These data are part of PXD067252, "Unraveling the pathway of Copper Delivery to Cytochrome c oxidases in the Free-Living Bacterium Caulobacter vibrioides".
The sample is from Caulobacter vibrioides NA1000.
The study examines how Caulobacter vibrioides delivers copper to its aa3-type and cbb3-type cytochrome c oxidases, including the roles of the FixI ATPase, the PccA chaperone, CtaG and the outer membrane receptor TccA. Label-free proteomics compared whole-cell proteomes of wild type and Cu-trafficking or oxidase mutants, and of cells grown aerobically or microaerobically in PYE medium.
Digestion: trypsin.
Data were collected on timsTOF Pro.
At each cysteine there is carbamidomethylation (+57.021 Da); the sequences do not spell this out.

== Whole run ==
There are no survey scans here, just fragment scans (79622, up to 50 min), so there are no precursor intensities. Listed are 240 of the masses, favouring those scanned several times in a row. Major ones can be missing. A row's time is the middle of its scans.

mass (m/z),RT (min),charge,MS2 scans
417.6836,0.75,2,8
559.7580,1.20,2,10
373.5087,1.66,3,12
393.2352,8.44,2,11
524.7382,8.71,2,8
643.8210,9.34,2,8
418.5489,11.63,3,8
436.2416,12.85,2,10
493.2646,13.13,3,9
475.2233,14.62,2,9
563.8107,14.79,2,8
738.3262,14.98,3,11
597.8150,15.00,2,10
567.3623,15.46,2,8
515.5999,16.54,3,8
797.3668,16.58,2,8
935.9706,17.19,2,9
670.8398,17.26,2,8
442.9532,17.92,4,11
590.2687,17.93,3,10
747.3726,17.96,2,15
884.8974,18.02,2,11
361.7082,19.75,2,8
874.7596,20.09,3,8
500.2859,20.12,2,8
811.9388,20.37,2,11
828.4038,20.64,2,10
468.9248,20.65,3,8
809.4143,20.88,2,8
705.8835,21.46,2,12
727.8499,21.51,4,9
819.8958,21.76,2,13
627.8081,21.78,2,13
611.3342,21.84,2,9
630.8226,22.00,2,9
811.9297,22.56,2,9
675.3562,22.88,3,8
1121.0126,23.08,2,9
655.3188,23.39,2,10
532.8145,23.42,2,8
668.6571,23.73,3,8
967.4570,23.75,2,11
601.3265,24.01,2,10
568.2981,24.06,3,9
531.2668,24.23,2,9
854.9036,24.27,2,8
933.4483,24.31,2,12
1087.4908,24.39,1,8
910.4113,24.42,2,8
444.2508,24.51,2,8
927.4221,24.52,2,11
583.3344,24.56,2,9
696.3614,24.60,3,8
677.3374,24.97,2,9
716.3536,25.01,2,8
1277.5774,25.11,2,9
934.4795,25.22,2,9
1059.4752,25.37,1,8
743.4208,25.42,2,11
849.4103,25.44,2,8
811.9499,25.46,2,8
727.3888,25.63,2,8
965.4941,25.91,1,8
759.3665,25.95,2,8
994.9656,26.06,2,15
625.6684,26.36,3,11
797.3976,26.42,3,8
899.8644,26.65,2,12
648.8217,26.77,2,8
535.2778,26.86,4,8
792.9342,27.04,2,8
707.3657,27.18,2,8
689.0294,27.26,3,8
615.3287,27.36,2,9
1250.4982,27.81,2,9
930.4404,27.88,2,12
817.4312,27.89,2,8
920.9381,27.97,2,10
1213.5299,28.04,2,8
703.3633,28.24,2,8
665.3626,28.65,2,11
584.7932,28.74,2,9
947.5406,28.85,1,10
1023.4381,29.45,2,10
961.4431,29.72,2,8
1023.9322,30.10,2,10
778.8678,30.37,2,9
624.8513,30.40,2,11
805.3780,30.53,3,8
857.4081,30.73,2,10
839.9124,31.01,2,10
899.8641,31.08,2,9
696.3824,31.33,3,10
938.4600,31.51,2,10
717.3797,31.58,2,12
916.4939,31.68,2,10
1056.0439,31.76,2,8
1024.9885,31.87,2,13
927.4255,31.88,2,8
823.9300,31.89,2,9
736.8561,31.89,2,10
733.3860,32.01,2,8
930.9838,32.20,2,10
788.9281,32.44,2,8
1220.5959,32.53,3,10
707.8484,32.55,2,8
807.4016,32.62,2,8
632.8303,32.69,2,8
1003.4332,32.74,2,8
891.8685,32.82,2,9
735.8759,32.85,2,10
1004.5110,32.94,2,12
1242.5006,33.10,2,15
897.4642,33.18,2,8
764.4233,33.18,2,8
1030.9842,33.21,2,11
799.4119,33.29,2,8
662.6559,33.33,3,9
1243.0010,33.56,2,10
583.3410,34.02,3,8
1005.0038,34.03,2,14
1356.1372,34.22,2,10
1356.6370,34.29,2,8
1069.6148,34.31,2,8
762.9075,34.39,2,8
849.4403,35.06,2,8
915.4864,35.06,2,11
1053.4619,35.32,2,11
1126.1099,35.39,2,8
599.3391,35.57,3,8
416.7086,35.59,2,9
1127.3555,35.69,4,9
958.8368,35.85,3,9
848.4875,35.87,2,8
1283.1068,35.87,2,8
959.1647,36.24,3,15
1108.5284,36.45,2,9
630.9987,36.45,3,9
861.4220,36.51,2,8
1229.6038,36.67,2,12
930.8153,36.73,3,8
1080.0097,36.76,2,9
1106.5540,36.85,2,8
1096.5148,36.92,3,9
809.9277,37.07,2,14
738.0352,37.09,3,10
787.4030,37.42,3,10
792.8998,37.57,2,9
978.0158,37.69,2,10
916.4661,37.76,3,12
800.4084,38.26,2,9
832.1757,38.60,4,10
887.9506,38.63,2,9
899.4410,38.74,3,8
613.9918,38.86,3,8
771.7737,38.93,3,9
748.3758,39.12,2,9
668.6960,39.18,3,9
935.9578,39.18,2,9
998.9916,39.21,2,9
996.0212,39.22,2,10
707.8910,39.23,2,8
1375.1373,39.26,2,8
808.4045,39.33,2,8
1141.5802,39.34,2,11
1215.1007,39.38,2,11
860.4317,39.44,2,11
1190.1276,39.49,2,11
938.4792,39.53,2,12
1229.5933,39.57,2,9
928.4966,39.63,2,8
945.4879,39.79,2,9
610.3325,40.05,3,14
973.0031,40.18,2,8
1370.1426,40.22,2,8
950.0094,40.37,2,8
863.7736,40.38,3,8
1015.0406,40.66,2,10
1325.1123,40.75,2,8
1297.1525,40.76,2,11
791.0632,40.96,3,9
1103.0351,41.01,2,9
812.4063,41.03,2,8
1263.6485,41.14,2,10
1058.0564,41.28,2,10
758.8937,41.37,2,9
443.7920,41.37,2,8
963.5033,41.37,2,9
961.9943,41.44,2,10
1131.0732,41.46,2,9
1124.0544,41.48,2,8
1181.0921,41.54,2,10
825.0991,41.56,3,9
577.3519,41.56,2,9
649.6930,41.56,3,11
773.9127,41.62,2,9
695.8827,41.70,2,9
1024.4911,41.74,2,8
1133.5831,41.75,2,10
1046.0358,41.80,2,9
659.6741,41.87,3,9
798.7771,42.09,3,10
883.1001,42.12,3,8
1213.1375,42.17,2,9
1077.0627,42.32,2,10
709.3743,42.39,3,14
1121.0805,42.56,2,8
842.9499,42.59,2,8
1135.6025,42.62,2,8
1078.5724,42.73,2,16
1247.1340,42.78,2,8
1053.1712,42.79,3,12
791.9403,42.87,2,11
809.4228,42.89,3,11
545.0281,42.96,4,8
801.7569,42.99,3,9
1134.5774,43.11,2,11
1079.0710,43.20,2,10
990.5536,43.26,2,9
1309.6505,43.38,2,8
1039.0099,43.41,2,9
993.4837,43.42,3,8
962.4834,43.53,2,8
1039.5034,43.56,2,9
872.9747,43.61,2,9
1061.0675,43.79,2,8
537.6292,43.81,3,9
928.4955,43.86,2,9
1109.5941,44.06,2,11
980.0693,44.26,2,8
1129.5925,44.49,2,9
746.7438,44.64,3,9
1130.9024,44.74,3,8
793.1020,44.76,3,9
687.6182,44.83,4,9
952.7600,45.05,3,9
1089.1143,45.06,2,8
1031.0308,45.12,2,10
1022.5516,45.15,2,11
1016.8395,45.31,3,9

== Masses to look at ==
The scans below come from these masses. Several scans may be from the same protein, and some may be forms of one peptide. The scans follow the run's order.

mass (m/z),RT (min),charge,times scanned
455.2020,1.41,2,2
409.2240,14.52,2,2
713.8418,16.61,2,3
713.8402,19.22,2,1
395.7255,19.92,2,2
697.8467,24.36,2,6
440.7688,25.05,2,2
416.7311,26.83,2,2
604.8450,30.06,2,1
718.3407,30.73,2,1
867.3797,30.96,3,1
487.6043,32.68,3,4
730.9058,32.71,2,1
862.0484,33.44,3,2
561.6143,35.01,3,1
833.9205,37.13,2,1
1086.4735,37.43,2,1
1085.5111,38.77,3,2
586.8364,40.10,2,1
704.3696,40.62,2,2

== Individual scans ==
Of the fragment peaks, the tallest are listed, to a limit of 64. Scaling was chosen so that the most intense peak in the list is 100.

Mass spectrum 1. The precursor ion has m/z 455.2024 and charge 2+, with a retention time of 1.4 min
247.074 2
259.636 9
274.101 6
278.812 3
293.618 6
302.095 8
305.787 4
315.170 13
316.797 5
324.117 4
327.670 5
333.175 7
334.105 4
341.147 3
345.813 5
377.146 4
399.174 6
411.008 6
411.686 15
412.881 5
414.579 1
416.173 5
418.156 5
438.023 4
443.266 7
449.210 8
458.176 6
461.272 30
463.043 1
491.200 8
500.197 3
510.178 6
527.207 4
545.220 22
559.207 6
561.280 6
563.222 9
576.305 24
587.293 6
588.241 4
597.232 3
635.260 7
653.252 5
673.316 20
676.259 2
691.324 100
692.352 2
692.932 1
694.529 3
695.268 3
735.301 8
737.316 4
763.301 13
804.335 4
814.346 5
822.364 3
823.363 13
Proposed sequence: SMDDKGEK
Confidence: 99%
Competing matches: -
Marked peaks: 247.074 (internal MD) | 315.170 (y3-H2O) | 333.175 (y3) | 334.105 (b3) | 411.686 (y7 2+) | 443.266 (y4-H2O) | 461.272 (y4) | 576.305 (y5) | 673.316 (y6-H2O) | 691.324 (y6) | 822.364 (y7)

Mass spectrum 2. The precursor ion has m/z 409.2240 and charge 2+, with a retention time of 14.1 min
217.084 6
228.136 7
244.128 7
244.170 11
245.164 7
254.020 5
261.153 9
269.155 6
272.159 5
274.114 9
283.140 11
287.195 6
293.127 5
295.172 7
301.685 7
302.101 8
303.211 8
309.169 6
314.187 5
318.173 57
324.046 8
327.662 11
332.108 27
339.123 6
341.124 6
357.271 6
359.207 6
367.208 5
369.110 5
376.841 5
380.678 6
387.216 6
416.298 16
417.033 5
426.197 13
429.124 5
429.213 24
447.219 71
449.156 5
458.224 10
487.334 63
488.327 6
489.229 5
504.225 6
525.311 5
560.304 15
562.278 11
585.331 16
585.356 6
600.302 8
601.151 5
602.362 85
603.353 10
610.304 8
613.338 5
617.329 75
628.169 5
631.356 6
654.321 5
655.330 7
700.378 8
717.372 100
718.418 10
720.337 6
Proposed sequence: VTGIEGNK
Confidence: 99%
Competing matches: -
Marked peaks: 244.128 (y2-NH3) | 261.153 (y2) | 272.159 (internal TGI) | 309.169 (y6 2+) | 318.173 (y3) | 429.213 (y4-H2O) | 447.219 (y4) | 560.304 (y5) | 600.302 (y6-NH3) | 617.329 (y6) | 654.321 (b7-NH3)

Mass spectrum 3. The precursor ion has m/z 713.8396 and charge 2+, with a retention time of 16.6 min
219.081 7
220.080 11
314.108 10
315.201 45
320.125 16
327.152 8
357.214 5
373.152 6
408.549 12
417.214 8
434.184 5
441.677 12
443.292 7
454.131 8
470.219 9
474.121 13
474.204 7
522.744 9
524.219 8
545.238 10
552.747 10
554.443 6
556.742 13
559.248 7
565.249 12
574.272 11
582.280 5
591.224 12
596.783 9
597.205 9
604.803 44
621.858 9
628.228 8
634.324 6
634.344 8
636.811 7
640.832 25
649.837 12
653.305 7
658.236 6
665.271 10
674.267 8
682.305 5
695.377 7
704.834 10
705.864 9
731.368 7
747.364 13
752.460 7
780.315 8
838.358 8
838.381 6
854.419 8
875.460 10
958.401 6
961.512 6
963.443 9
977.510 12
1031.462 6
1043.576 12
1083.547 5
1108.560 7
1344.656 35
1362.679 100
Proposed sequence: M(+15.99)ATMTGM(+15.99)VEKPAK
Confidence: 90%
Competing matches: -
Marked peaks: 219.081 (b2) | 315.201 (y3) | 320.125 (b3) | 357.214 (internal VEK) | 443.292 (y4) | 545.238 (b6-CH4SO) | 556.742 (b10 2+) | 591.224 (b6-H2O) | 604.803 (y11 2+) | 704.834 (precursor-H2O 2+) | 875.460 (y8)

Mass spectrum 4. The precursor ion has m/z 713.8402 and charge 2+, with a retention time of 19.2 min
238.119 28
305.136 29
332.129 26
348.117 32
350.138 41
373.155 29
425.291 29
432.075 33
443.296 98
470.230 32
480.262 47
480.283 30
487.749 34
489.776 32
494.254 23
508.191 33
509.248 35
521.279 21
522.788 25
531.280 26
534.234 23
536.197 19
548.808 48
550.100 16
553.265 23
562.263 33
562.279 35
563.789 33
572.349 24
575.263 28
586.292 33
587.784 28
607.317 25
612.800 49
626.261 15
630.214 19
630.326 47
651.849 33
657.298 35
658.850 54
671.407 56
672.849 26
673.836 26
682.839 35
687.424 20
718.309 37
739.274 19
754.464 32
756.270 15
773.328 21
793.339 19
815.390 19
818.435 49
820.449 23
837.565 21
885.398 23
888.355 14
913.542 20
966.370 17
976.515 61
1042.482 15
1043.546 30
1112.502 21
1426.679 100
Proposed sequence: MATM(+15.99)TGM(+15.99)VEKPAK
Confidence: 99%
Competing matches: -
Marked peaks: 332.129 (internal TM(+15.99)T-H2O) | 350.138 (internal TM(+15.99)T) | 443.296 (y4) | 553.265 (y10-H2O 2+) | 562.279 (y10 2+) | 612.800 (y11 2+) | 671.407 (y6) | 756.270 (b7) | 818.435 (y7) | 966.370 (b9-H2O) | 976.515 (y9) | 1426.679 (precursor)

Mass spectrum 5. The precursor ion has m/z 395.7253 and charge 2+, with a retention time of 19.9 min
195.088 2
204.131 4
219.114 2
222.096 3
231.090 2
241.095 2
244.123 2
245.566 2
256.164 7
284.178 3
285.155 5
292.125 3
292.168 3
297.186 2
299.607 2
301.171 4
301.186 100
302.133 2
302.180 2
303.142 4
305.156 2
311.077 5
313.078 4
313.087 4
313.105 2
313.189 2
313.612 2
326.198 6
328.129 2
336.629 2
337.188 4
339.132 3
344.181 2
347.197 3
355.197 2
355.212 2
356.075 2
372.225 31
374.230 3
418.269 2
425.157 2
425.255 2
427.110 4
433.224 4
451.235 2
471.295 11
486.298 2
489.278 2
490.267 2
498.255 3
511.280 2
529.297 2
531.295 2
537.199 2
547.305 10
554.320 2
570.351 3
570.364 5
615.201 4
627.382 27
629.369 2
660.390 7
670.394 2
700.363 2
Proposed sequence: YGVVAPGK
Confidence: 99%
Competing matches: -
Marked peaks: 204.131 (y2) | 256.164 (internal GVV) | 292.168 (a3) | 301.186 (y3) | 355.197 (y4-NH3) | 372.225 (y4) | 471.295 (y5) | 490.267 (b5) | 570.364 (y6) | 627.382 (y7)

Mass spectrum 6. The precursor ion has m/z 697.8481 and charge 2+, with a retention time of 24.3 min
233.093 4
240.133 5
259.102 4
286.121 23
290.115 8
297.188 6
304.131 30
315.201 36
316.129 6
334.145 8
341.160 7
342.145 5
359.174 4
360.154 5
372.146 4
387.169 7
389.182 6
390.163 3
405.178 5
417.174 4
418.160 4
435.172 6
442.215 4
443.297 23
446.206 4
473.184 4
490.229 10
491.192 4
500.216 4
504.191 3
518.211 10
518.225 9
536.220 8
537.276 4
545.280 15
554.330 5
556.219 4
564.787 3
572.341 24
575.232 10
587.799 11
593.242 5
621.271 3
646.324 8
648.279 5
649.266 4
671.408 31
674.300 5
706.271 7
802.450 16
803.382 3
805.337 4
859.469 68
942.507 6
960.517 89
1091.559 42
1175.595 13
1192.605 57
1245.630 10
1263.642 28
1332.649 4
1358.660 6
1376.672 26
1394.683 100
Proposed sequence: MATMTGMVEKPAK
Confidence: 99%
Competing matches: -
Marked peaks: 286.121 (b3-H2O) | 290.115 (internal MTG) | 304.131 (b3) | 315.201 (y3) | 334.145 (internal TMT) | 389.182 (internal TGMV) | 405.178 (internal ATMT) | 435.172 (b4) | 443.297 (y4) | 518.211 (b5-H2O) | 536.220 (b5) | 537.276 (y10-H2O 2+) | 554.330 (y5-H2O) | 572.341 (y5) | 575.232 (b6-H2O) | 587.799 (y11-H2O 2+) | 593.242 (b6) | 671.408 (y6) | 706.271 (b7-H2O) | 802.450 (y7) | 805.337 (b8-H2O) | 859.469 (y8) | 942.507 (y9-H2O) | 960.517 (y9) | 1091.559 (y10) | 1192.605 (y11) | 1245.630 (y12-H2O) | 1263.642 (y12) | 1394.683 (precursor)

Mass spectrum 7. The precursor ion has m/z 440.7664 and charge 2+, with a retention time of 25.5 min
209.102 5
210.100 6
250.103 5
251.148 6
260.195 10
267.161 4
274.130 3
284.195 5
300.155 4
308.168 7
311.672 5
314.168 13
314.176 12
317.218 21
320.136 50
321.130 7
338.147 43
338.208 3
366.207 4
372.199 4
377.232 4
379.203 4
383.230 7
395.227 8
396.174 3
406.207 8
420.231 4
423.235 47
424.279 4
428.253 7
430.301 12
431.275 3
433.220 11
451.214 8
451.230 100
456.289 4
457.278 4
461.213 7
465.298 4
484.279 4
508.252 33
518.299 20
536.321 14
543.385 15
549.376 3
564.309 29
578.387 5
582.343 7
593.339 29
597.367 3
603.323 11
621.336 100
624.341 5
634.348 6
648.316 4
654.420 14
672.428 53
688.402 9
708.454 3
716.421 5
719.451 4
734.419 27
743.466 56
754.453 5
Proposed sequence: HAELIGLK
Confidence: 99%
Competing matches: -
Marked peaks: 209.102 (b2) | 260.195 (y2) | 284.195 (internal LIG) | 314.168 (internal AEL) | 317.218 (y3) | 320.136 (b3-H2O) | 338.147 (b3) | 423.235 (a4) | 430.301 (y4) | 433.220 (b4-H2O) | 451.230 (b4) | 536.321 (a5) | 543.385 (y5) | 564.309 (b5) | 593.339 (a6) | 603.323 (b6-H2O) | 621.336 (b6) | 654.420 (y6-H2O) | 672.428 (y6) | 734.419 (b7) | 743.466 (y7)

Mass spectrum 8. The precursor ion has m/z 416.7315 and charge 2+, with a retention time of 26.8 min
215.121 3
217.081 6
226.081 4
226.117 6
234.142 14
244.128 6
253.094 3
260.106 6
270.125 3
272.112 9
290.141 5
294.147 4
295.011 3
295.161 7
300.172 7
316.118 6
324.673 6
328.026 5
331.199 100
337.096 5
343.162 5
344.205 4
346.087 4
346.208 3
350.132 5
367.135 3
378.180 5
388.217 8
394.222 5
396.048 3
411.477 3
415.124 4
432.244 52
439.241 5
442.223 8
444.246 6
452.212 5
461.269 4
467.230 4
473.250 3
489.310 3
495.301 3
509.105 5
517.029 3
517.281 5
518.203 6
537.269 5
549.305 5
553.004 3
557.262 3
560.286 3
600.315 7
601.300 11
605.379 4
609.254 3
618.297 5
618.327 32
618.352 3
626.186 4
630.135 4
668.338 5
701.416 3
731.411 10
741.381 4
Proposed sequence: TLWTPSK
Confidence: 99%
Competing matches: -
Marked peaks: 234.142 (y2) | 300.172 (internal LW) | 331.199 (y3) | 432.244 (y4) | 600.315 (y5-H2O) | 601.300 (y5-NH3) | 618.327 (y5) | 668.338 (b6-H2O) | 731.411 (y6)

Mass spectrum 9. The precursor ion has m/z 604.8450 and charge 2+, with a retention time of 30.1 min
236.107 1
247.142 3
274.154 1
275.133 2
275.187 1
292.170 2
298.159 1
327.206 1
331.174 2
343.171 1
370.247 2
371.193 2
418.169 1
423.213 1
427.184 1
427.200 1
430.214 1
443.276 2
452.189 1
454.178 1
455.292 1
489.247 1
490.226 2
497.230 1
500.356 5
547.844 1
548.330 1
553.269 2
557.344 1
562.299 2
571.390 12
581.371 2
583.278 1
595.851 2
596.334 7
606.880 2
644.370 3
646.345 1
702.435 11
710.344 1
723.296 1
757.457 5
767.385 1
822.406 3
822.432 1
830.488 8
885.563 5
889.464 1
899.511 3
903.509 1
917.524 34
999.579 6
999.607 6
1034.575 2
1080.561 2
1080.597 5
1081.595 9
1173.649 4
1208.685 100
Proposed sequence: KYSQMAILVR
Confidence: 99%
Competing matches: -
Marked peaks: 274.154 (b2-H2O) | 292.170 (b2) | 370.247 (y3-NH3) | 489.247 (b4-H2O) | 490.226 (b4-NH3) | 500.356 (y4) | 571.390 (y5) | 595.851 (precursor-H2O 2+) | 596.334 (precursor-NH3 2+) | 702.435 (y6) | 822.406 (b7) | 830.488 (y7) | 899.511 (y8-H2O) | 917.524 (y8) | 1034.575 (b9) | 1080.597 (y9) | 1208.685 (precursor)

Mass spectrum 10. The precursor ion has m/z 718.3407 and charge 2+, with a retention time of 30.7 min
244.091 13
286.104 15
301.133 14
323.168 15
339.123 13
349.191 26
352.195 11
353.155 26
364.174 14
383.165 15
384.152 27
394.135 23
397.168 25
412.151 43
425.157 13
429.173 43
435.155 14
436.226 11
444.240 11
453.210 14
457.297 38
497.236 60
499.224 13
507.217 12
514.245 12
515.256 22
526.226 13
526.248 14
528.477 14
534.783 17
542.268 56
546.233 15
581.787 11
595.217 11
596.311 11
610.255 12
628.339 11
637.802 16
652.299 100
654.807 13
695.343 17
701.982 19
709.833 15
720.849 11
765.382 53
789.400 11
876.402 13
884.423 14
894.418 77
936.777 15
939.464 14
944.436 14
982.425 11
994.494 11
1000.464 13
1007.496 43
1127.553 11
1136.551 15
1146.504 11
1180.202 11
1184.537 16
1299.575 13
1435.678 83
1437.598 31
Proposed sequence: GAGNEIQ(+0.98)LTDSMAK
Confidence: 99%
Competing matches: -
Marked peaks: 349.191 (y3) | 412.151 (b5-NH3) | 429.173 (b5) | 435.155 (internal TDSM) | 436.226 (y4) | 652.299 (y6) | 709.833 (precursor-NH3 2+) | 765.382 (y7) | 894.418 (y8) | 1000.464 (b10) | 1136.551 (y10) | 1435.678 (precursor)

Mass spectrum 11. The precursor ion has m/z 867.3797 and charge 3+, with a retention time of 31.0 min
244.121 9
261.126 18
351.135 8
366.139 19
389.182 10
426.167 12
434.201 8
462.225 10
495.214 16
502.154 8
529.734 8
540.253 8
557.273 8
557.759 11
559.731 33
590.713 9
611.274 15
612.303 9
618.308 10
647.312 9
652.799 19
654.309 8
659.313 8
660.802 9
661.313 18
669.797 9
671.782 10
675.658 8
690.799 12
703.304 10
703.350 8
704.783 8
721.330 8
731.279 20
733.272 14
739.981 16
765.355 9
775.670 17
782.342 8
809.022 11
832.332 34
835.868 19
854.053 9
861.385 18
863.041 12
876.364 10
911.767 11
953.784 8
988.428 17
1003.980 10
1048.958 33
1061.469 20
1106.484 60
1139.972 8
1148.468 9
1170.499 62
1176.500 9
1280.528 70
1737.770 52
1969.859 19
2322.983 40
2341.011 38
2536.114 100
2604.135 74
Proposed sequence: LM(+15.99)QDQAFHAYVYEGVTHDCGDK
Confidence: 99%
Competing matches: -
Marked peaks: 261.126 (b2) | 366.139 (y6 2+) | 389.182 (b3) | 529.734 (b9 2+) | 611.274 (b10 2+) | 660.802 (b11 2+) | 703.304 (b6) | 731.279 (y6) | 832.332 (y7) | 861.385 (precursor-H2O 3+) | 988.428 (y9) | 1048.958 (y18 2+) | 1061.469 (b18 2+) | 1106.484 (y19 2+) | 1170.499 (y20 2+) | 1280.528 (y11) | 2322.983 (y20-NH3)

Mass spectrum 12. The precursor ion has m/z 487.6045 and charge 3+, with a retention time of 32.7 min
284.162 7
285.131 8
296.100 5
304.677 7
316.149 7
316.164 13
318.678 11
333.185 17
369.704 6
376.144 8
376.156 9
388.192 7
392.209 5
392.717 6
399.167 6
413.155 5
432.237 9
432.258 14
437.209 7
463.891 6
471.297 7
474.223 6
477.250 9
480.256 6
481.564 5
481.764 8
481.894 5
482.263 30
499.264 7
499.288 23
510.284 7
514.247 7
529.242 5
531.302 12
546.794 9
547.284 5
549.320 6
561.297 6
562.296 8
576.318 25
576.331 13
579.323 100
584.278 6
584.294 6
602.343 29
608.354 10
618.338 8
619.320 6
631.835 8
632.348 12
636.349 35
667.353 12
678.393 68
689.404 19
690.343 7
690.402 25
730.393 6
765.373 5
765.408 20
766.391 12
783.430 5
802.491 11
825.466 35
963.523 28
Proposed sequence: KAGIEHFVFVTGR
Confidence: 99%
Competing matches: -
Marked peaks: 316.164 (y3-NH3) | 318.678 (b6 2+) | 333.185 (y3) | 392.209 (b7 2+) | 432.258 (y4) | 471.297 (a5) | 481.764 (y8 2+) | 482.263 (b5-NH3) | 499.288 (b5) | 562.296 (y5-NH3) | 579.323 (y5) | 608.354 (a6) | 618.338 (b6-H2O) | 619.320 (b6-NH3) | 636.349 (b6) | 678.393 (y6) | 765.408 (b7-H2O) | 766.391 (b7-NH3) | 783.430 (b7) | 825.466 (y7)

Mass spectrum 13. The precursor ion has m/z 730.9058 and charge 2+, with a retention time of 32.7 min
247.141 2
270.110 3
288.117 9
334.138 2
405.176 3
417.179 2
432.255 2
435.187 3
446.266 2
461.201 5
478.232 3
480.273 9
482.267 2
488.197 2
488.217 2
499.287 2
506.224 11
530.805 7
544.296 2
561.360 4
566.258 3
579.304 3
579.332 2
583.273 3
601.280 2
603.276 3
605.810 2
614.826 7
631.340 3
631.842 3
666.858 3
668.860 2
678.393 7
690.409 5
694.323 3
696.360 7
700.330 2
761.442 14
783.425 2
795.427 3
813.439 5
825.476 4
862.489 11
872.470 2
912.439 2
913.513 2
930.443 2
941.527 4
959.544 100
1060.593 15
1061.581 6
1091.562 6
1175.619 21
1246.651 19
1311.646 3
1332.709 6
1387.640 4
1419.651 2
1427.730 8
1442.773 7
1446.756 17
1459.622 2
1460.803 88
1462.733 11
The same neutral mass as scan 12, at another charge and at about the same time. Shared peaks include scan 12's b5, b7, y4, y5, y6 and y7.
Proposed sequence: KAGIEHFVFVTGR
Confidence: 90%
Competing matches: -
Marked peaks: 432.255 (y4) | 482.267 (b5-NH3) | 499.287 (b5) | 579.332 (y5) | 631.340 (y11 2+) | 631.842 (y11 2+ isotope) | 666.858 (y12 2+) | 678.393 (y6) | 783.425 (b7) | 825.476 (y7) | 1091.562 (y9) | 1332.709 (y12) | 1460.803 (precursor)

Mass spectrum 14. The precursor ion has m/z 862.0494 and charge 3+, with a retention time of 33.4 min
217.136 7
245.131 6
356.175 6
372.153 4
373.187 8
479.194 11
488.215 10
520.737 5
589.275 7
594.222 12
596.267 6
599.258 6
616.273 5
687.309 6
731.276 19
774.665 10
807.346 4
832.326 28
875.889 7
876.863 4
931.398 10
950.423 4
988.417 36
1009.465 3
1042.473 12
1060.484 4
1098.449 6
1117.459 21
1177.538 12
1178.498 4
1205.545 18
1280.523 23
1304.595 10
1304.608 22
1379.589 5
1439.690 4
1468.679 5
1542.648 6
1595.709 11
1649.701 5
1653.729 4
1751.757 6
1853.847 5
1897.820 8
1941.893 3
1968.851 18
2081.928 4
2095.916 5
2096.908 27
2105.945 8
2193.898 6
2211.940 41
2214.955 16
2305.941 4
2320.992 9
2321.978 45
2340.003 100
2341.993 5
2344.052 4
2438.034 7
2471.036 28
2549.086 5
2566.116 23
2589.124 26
Against scan 11, this peptide measures about 15.99 Da lighter. The peaks in common include that scan's y6, y7, y9 and y11. Shifted by that mass: that scan's b2 to 245.131, b3 to 373.187, b6 to 687.309.
Proposed sequence: LMQDQAFHAYVYEGVTHDCGDK
Confidence: 99%
Competing matches: -
Marked peaks: 217.136 (a2) | 245.131 (b2) | 372.153 (internal QDQ) | 373.187 (b3) | 479.194 (y4) | 488.215 (b4) | 594.222 (y5) | 599.258 (b5-NH3) | 616.273 (b5) | 687.309 (b6) | 731.276 (y6) | 807.346 (y14 2+) | 832.326 (y7) | 875.889 (y15 2+) | 931.398 (y8) | 988.417 (y9) | 1042.473 (b9) | 1117.459 (y10) | 1177.538 (a10) | 1205.545 (b10) | 1280.523 (y11) | 1304.608 (b11) | 1379.589 (y12) | 1542.648 (y13) | 1653.729 (b14) | 1853.847 (b16) | 1897.820 (y16) | 1968.851 (y17) | 2096.908 (y18) | 2105.945 (b18) | 2193.898 (y19-H2O) | 2211.940 (y19) | 2305.941 (b20-NH3) | 2321.978 (y20-H2O) | 2340.003 (y20) | 2438.034 (b21) | 2471.036 (y21)

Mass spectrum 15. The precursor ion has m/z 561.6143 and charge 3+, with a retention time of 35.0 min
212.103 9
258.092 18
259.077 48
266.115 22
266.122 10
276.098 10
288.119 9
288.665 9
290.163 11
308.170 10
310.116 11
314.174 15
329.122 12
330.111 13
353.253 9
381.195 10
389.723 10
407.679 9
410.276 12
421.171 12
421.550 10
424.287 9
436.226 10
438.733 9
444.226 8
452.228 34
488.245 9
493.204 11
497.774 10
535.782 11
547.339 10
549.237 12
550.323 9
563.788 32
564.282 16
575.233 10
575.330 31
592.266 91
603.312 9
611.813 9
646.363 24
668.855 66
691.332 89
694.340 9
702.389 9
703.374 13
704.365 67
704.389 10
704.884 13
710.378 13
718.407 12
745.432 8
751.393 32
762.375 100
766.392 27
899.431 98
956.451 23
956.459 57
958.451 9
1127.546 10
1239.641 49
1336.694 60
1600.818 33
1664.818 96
Proposed sequence: QM(+15.99)APLGLGHAVWCAR
Confidence: 99%
Competing matches: -
Marked peaks: 212.103 (b2-CH4SO) | 258.092 (b2-H2O) | 259.077 (b2-NH3) | 276.098 (b2) | 288.119 (y4-NH3 2+) | 308.170 (internal LGH) | 329.122 (b3-H2O) | 330.111 (b3-NH3) | 452.228 (b9-H2O 2+) | 488.245 (b10-NH3 2+) | 563.788 (y10 2+) | 575.233 (y4-NH3) | 575.330 (internal PLGLGH) | 592.266 (y4) | 611.813 (y11-NH3 2+) | 668.855 (y12 2+) | 691.332 (y5) | 704.365 (y13 2+) | 762.375 (y6) | 766.392 (b8-H2O) | 899.431 (y7) | 956.451 (y8) | 1239.641 (y11) | 1336.694 (y12)

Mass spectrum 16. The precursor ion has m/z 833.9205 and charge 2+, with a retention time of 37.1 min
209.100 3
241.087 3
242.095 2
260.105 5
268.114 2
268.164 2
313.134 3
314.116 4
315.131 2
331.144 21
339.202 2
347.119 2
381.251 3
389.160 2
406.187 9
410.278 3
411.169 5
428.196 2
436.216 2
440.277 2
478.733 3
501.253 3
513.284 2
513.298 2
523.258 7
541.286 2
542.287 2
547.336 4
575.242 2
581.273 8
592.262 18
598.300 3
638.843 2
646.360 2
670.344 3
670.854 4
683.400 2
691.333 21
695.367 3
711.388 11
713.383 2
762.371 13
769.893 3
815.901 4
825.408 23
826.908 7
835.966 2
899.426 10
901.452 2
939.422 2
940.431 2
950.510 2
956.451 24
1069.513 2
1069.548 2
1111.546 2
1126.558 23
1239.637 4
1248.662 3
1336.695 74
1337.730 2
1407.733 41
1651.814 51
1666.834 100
Relative to scan 15, this peptide measures about 15.99 Da lighter. Shared peaks include scan 15's y4, y5, y6, y7, y8, y11 and y12. Moved by the same mass: that scan's b2 to 260.105.
Proposed sequence: QMAPLGLGHAVWCAR
Confidence: 99%
Competing matches: -
Marked peaks: 242.095 (b2-H2O) | 260.105 (b2) | 268.164 (internal PLG) | 313.134 (b3-H2O) | 314.116 (b3-NH3) | 331.144 (b3) | 339.202 (internal APLG) | 347.119 (internal WC) | 381.251 (internal PLGL) | 389.160 (y3-NH3) | 406.187 (y3) | 411.169 (b4-NH3) | 428.196 (b4) | 478.733 (y8 2+) | 513.284 (a5) | 541.286 (b5) | 575.242 (y4-NH3) | 581.273 (b6-NH3) | 592.262 (y4) | 598.300 (b6) | 691.333 (y5) | 711.388 (b7) | 762.371 (y6) | 769.893 (y14 2+) | 825.408 (precursor-NH3 2+) | 899.426 (y7) | 939.422 (y8-NH3) | 956.451 (y8) | 1069.548 (y9) | 1126.558 (y10) | 1239.637 (y11) | 1336.695 (y12) | 1407.733 (y13) | 1666.834 (precursor)

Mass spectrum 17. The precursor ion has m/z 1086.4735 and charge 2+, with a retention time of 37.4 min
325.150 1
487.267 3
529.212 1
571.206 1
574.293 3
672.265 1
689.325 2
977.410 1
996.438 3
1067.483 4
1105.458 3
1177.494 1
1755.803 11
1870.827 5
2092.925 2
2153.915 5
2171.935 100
Proposed sequence: WDDPGTSAFQAGSYDSPGWK
Confidence: 99%
Competing matches: -
Marked peaks: 487.267 (y4) | 574.293 (y5) | 672.265 (b6) | 689.325 (y6) | 977.410 (b9) | 996.438 (y9) | 1067.483 (y10) | 1105.458 (b10) | 1755.803 (y17) | 1870.827 (y18) | 2171.935 (precursor)

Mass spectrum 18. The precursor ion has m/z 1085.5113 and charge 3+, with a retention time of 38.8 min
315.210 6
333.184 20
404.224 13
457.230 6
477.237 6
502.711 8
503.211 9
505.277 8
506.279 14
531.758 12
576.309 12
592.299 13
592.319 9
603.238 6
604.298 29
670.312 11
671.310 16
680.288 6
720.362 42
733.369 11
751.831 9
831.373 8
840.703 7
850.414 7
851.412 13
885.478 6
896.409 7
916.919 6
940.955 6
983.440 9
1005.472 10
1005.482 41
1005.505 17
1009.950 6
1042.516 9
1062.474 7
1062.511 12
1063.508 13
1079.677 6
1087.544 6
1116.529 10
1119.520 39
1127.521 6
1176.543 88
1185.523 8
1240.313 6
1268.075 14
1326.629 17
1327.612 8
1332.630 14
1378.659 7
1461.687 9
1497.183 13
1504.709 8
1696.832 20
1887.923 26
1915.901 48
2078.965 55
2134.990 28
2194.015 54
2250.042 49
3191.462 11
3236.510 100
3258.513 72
Proposed sequence: FVDELPIAHVDAASETGYYGGGPGMQSTAASR
Confidence: 99%
Competing matches: -
Marked peaks: 333.184 (y3) | 404.224 (y4) | 457.230 (internal VDEL) | 505.277 (y5) | 531.758 (y11 2+) | 592.299 (y6) | 604.298 (b5) | 670.312 (y14 2+) | 720.362 (y7) | 733.369 (b14 2+) | 751.831 (y15 2+) | 851.412 (y8) | 885.478 (b8) | 1005.482 (y10) | 1009.950 (y21 2+) | 1062.511 (y11) | 1063.508 (y11 isotope) | 1116.529 (b22-H2O 2+) | 1119.520 (y12) | 1176.543 (y13) | 1185.523 (y24 2+) | 1268.075 (b25 2+) | 1461.687 (b29 2+) | 1497.183 (b30 2+) | 1504.709 (y30 2+) | 1887.923 (a18) | 1915.901 (b18) | 2078.965 (b19) | 2250.042 (b22)

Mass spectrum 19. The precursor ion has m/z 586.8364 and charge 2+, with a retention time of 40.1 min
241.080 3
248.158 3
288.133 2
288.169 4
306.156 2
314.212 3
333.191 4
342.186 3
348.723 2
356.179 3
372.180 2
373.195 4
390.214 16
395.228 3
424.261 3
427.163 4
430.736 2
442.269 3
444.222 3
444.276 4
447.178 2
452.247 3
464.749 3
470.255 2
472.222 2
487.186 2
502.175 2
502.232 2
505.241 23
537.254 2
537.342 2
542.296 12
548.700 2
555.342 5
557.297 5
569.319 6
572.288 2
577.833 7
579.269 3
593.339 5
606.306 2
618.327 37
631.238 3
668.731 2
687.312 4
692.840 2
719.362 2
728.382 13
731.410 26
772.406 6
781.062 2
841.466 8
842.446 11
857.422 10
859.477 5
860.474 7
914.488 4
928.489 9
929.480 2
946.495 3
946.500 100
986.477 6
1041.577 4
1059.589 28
Proposed sequence: ILSQIIDGWK
Confidence: 99%
Competing matches: -
Marked peaks: 314.212 (b3) | 333.191 (y2) | 390.214 (y3) | 424.261 (b4-H2O) | 442.269 (b4) | 464.749 (y8-H2O 2+) | 472.222 (internal IDGW) | 505.241 (y4) | 537.342 (b5-H2O) | 555.342 (b5) | 577.833 (precursor-H2O 2+) | 618.327 (y5) | 731.410 (y6) | 841.466 (y7-H2O) | 842.446 (y7-NH3) | 859.477 (y7) | 928.489 (y8-H2O) | 929.480 (y8-NH3) | 946.500 (y8) | 1041.577 (y9-H2O) | 1059.589 (y9)

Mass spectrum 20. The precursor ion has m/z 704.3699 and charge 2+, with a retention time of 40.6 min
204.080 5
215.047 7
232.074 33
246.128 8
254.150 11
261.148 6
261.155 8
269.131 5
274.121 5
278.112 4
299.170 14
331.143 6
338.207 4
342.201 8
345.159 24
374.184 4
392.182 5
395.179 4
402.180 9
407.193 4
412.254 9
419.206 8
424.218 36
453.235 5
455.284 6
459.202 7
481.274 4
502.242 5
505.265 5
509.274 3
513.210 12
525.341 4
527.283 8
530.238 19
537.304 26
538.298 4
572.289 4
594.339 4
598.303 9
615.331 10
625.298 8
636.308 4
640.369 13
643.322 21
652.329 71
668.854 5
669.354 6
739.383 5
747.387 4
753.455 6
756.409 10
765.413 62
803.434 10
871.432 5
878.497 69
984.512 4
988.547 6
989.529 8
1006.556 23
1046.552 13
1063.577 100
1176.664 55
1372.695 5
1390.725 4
Proposed sequence: ACLGQLIDLYNK
Confidence: 99%
Competing matches: -
Marked peaks: 204.080 (a2) | 232.074 (b2) | 246.128 (internal CL-CO) | 261.155 (y2) | 274.121 (internal CL) | 278.112 (internal YN) | 299.170 (internal LGQ) | 331.143 (internal CLG) | 342.201 (internal LID) | 345.159 (b3) | 374.184 (a4) | 392.182 (internal DLY) | 402.180 (b4) | 407.193 (y3-NH3) | 412.254 (internal LGQL) | 424.218 (y3) | 455.284 (internal LIDL) | 459.202 (internal CLGQ) | 502.242 (a5) | 505.265 (internal IDLY) | 513.210 (b5-NH3) | 530.238 (b5) | 537.304 (y4) | 615.331 (a6) | 643.322 (b6) | 652.329 (y5) | 668.854 (y11 2+) | 669.354 (y11 2+ isotope) | 739.383 (b7-NH3) | 756.409 (b7) | 765.413 (y6) | 871.432 (b8) | 878.497 (y7) | 984.512 (b9) | 988.547 (y8-H2O) | 989.529 (y8-NH3) | 1006.556 (y8) | 1046.552 (y9-NH3) | 1063.577 (y9) | 1176.664 (y10)

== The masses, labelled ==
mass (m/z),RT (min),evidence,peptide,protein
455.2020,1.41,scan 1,SMDDKGEK,uvrD
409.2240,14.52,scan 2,VTGIEGNK,uvrD
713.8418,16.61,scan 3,M(+15.99)ATMTGM(+15.99)VEKPAK,UTP--glucose-1-phosphate uridylyltransferase (A0A0H3CCD6)
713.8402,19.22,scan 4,MATM(+15.99)TGM(+15.99)VEKPAK,UTP--glucose-1-phosphate uridylyltransferase (A0A0H3CCD6)
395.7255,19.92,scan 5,YGVVAPGK,UTP--glucose-1-phosphate uridylyltransferase (A0A0H3CCD6)
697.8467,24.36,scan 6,MATMTGMVEKPAK,UTP--glucose-1-phosphate uridylyltransferase (A0A0H3CCD6)
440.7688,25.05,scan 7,HAELIGLK,uvrD
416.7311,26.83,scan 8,TLWTPSK,uvrD
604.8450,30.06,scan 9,KYSQMAILVR,uvrD
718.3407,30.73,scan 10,GAGNEIQ(+0.98)LTDSMAK,UTP--glucose-1-phosphate uridylyltransferase (A0A0H3CCD6)
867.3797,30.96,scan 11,LM(+15.99)QDQAFHAYVYEGVTHDCGDK,UTP--glucose-1-phosphate uridylyltransferase (A0A0H3CCD6)
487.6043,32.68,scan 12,KAGIEHFVFVTGR,UTP--glucose-1-phosphate uridylyltransferase (A0A0H3CCD6)
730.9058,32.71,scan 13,KAGIEHFVFVTGR,UTP--glucose-1-phosphate uridylyltransferase (A0A0H3CCD6)
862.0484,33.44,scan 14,LMQDQAFHAYVYEGVTHDCGDK,UTP--glucose-1-phosphate uridylyltransferase (A0A0H3CCD6)
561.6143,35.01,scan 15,QM(+15.99)APLGLGHAVWCAR,UTP--glucose-1-phosphate uridylyltransferase (A0A0H3CCD6)
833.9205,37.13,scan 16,QMAPLGLGHAVWCAR,UTP--glucose-1-phosphate uridylyltransferase (A0A0H3CCD6)
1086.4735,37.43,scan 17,WDDPGTSAFQAGSYDSPGWK,uvrD
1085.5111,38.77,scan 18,FVDELPIAHVDAASETGYYGGGPGMQSTAASR,uvrD
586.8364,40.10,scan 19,ILSQIIDGWK,uvrD
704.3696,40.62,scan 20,ACLGQLIDLYNK,UTP--glucose-1-phosphate uridylyltransferase (A0A0H3CCD6)

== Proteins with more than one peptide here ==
- Scans 1, 2, 7, 8, 9, 17, 18 and 19: 8 peptides of DNA 3'-5' helicase (uvrD, A0A0H3C7U0). These scans cover residues 135-142, 175-184, 343-349, 382-391, 611-618, 660-711 and 777-784 of its 805 residues.
- Scans 3, 4, 5, 6, 10, 11, 12, 13, 14, 15, 16 and 20: 7 peptides of UTP--glucose-1-phosphate uridylyltransferase (CCNA_03752, A0A0H3CCD6). These scans cover residues 54-66, 112-126, 148-159, 179-186, 191-203 and 232-267 of its 298 residues.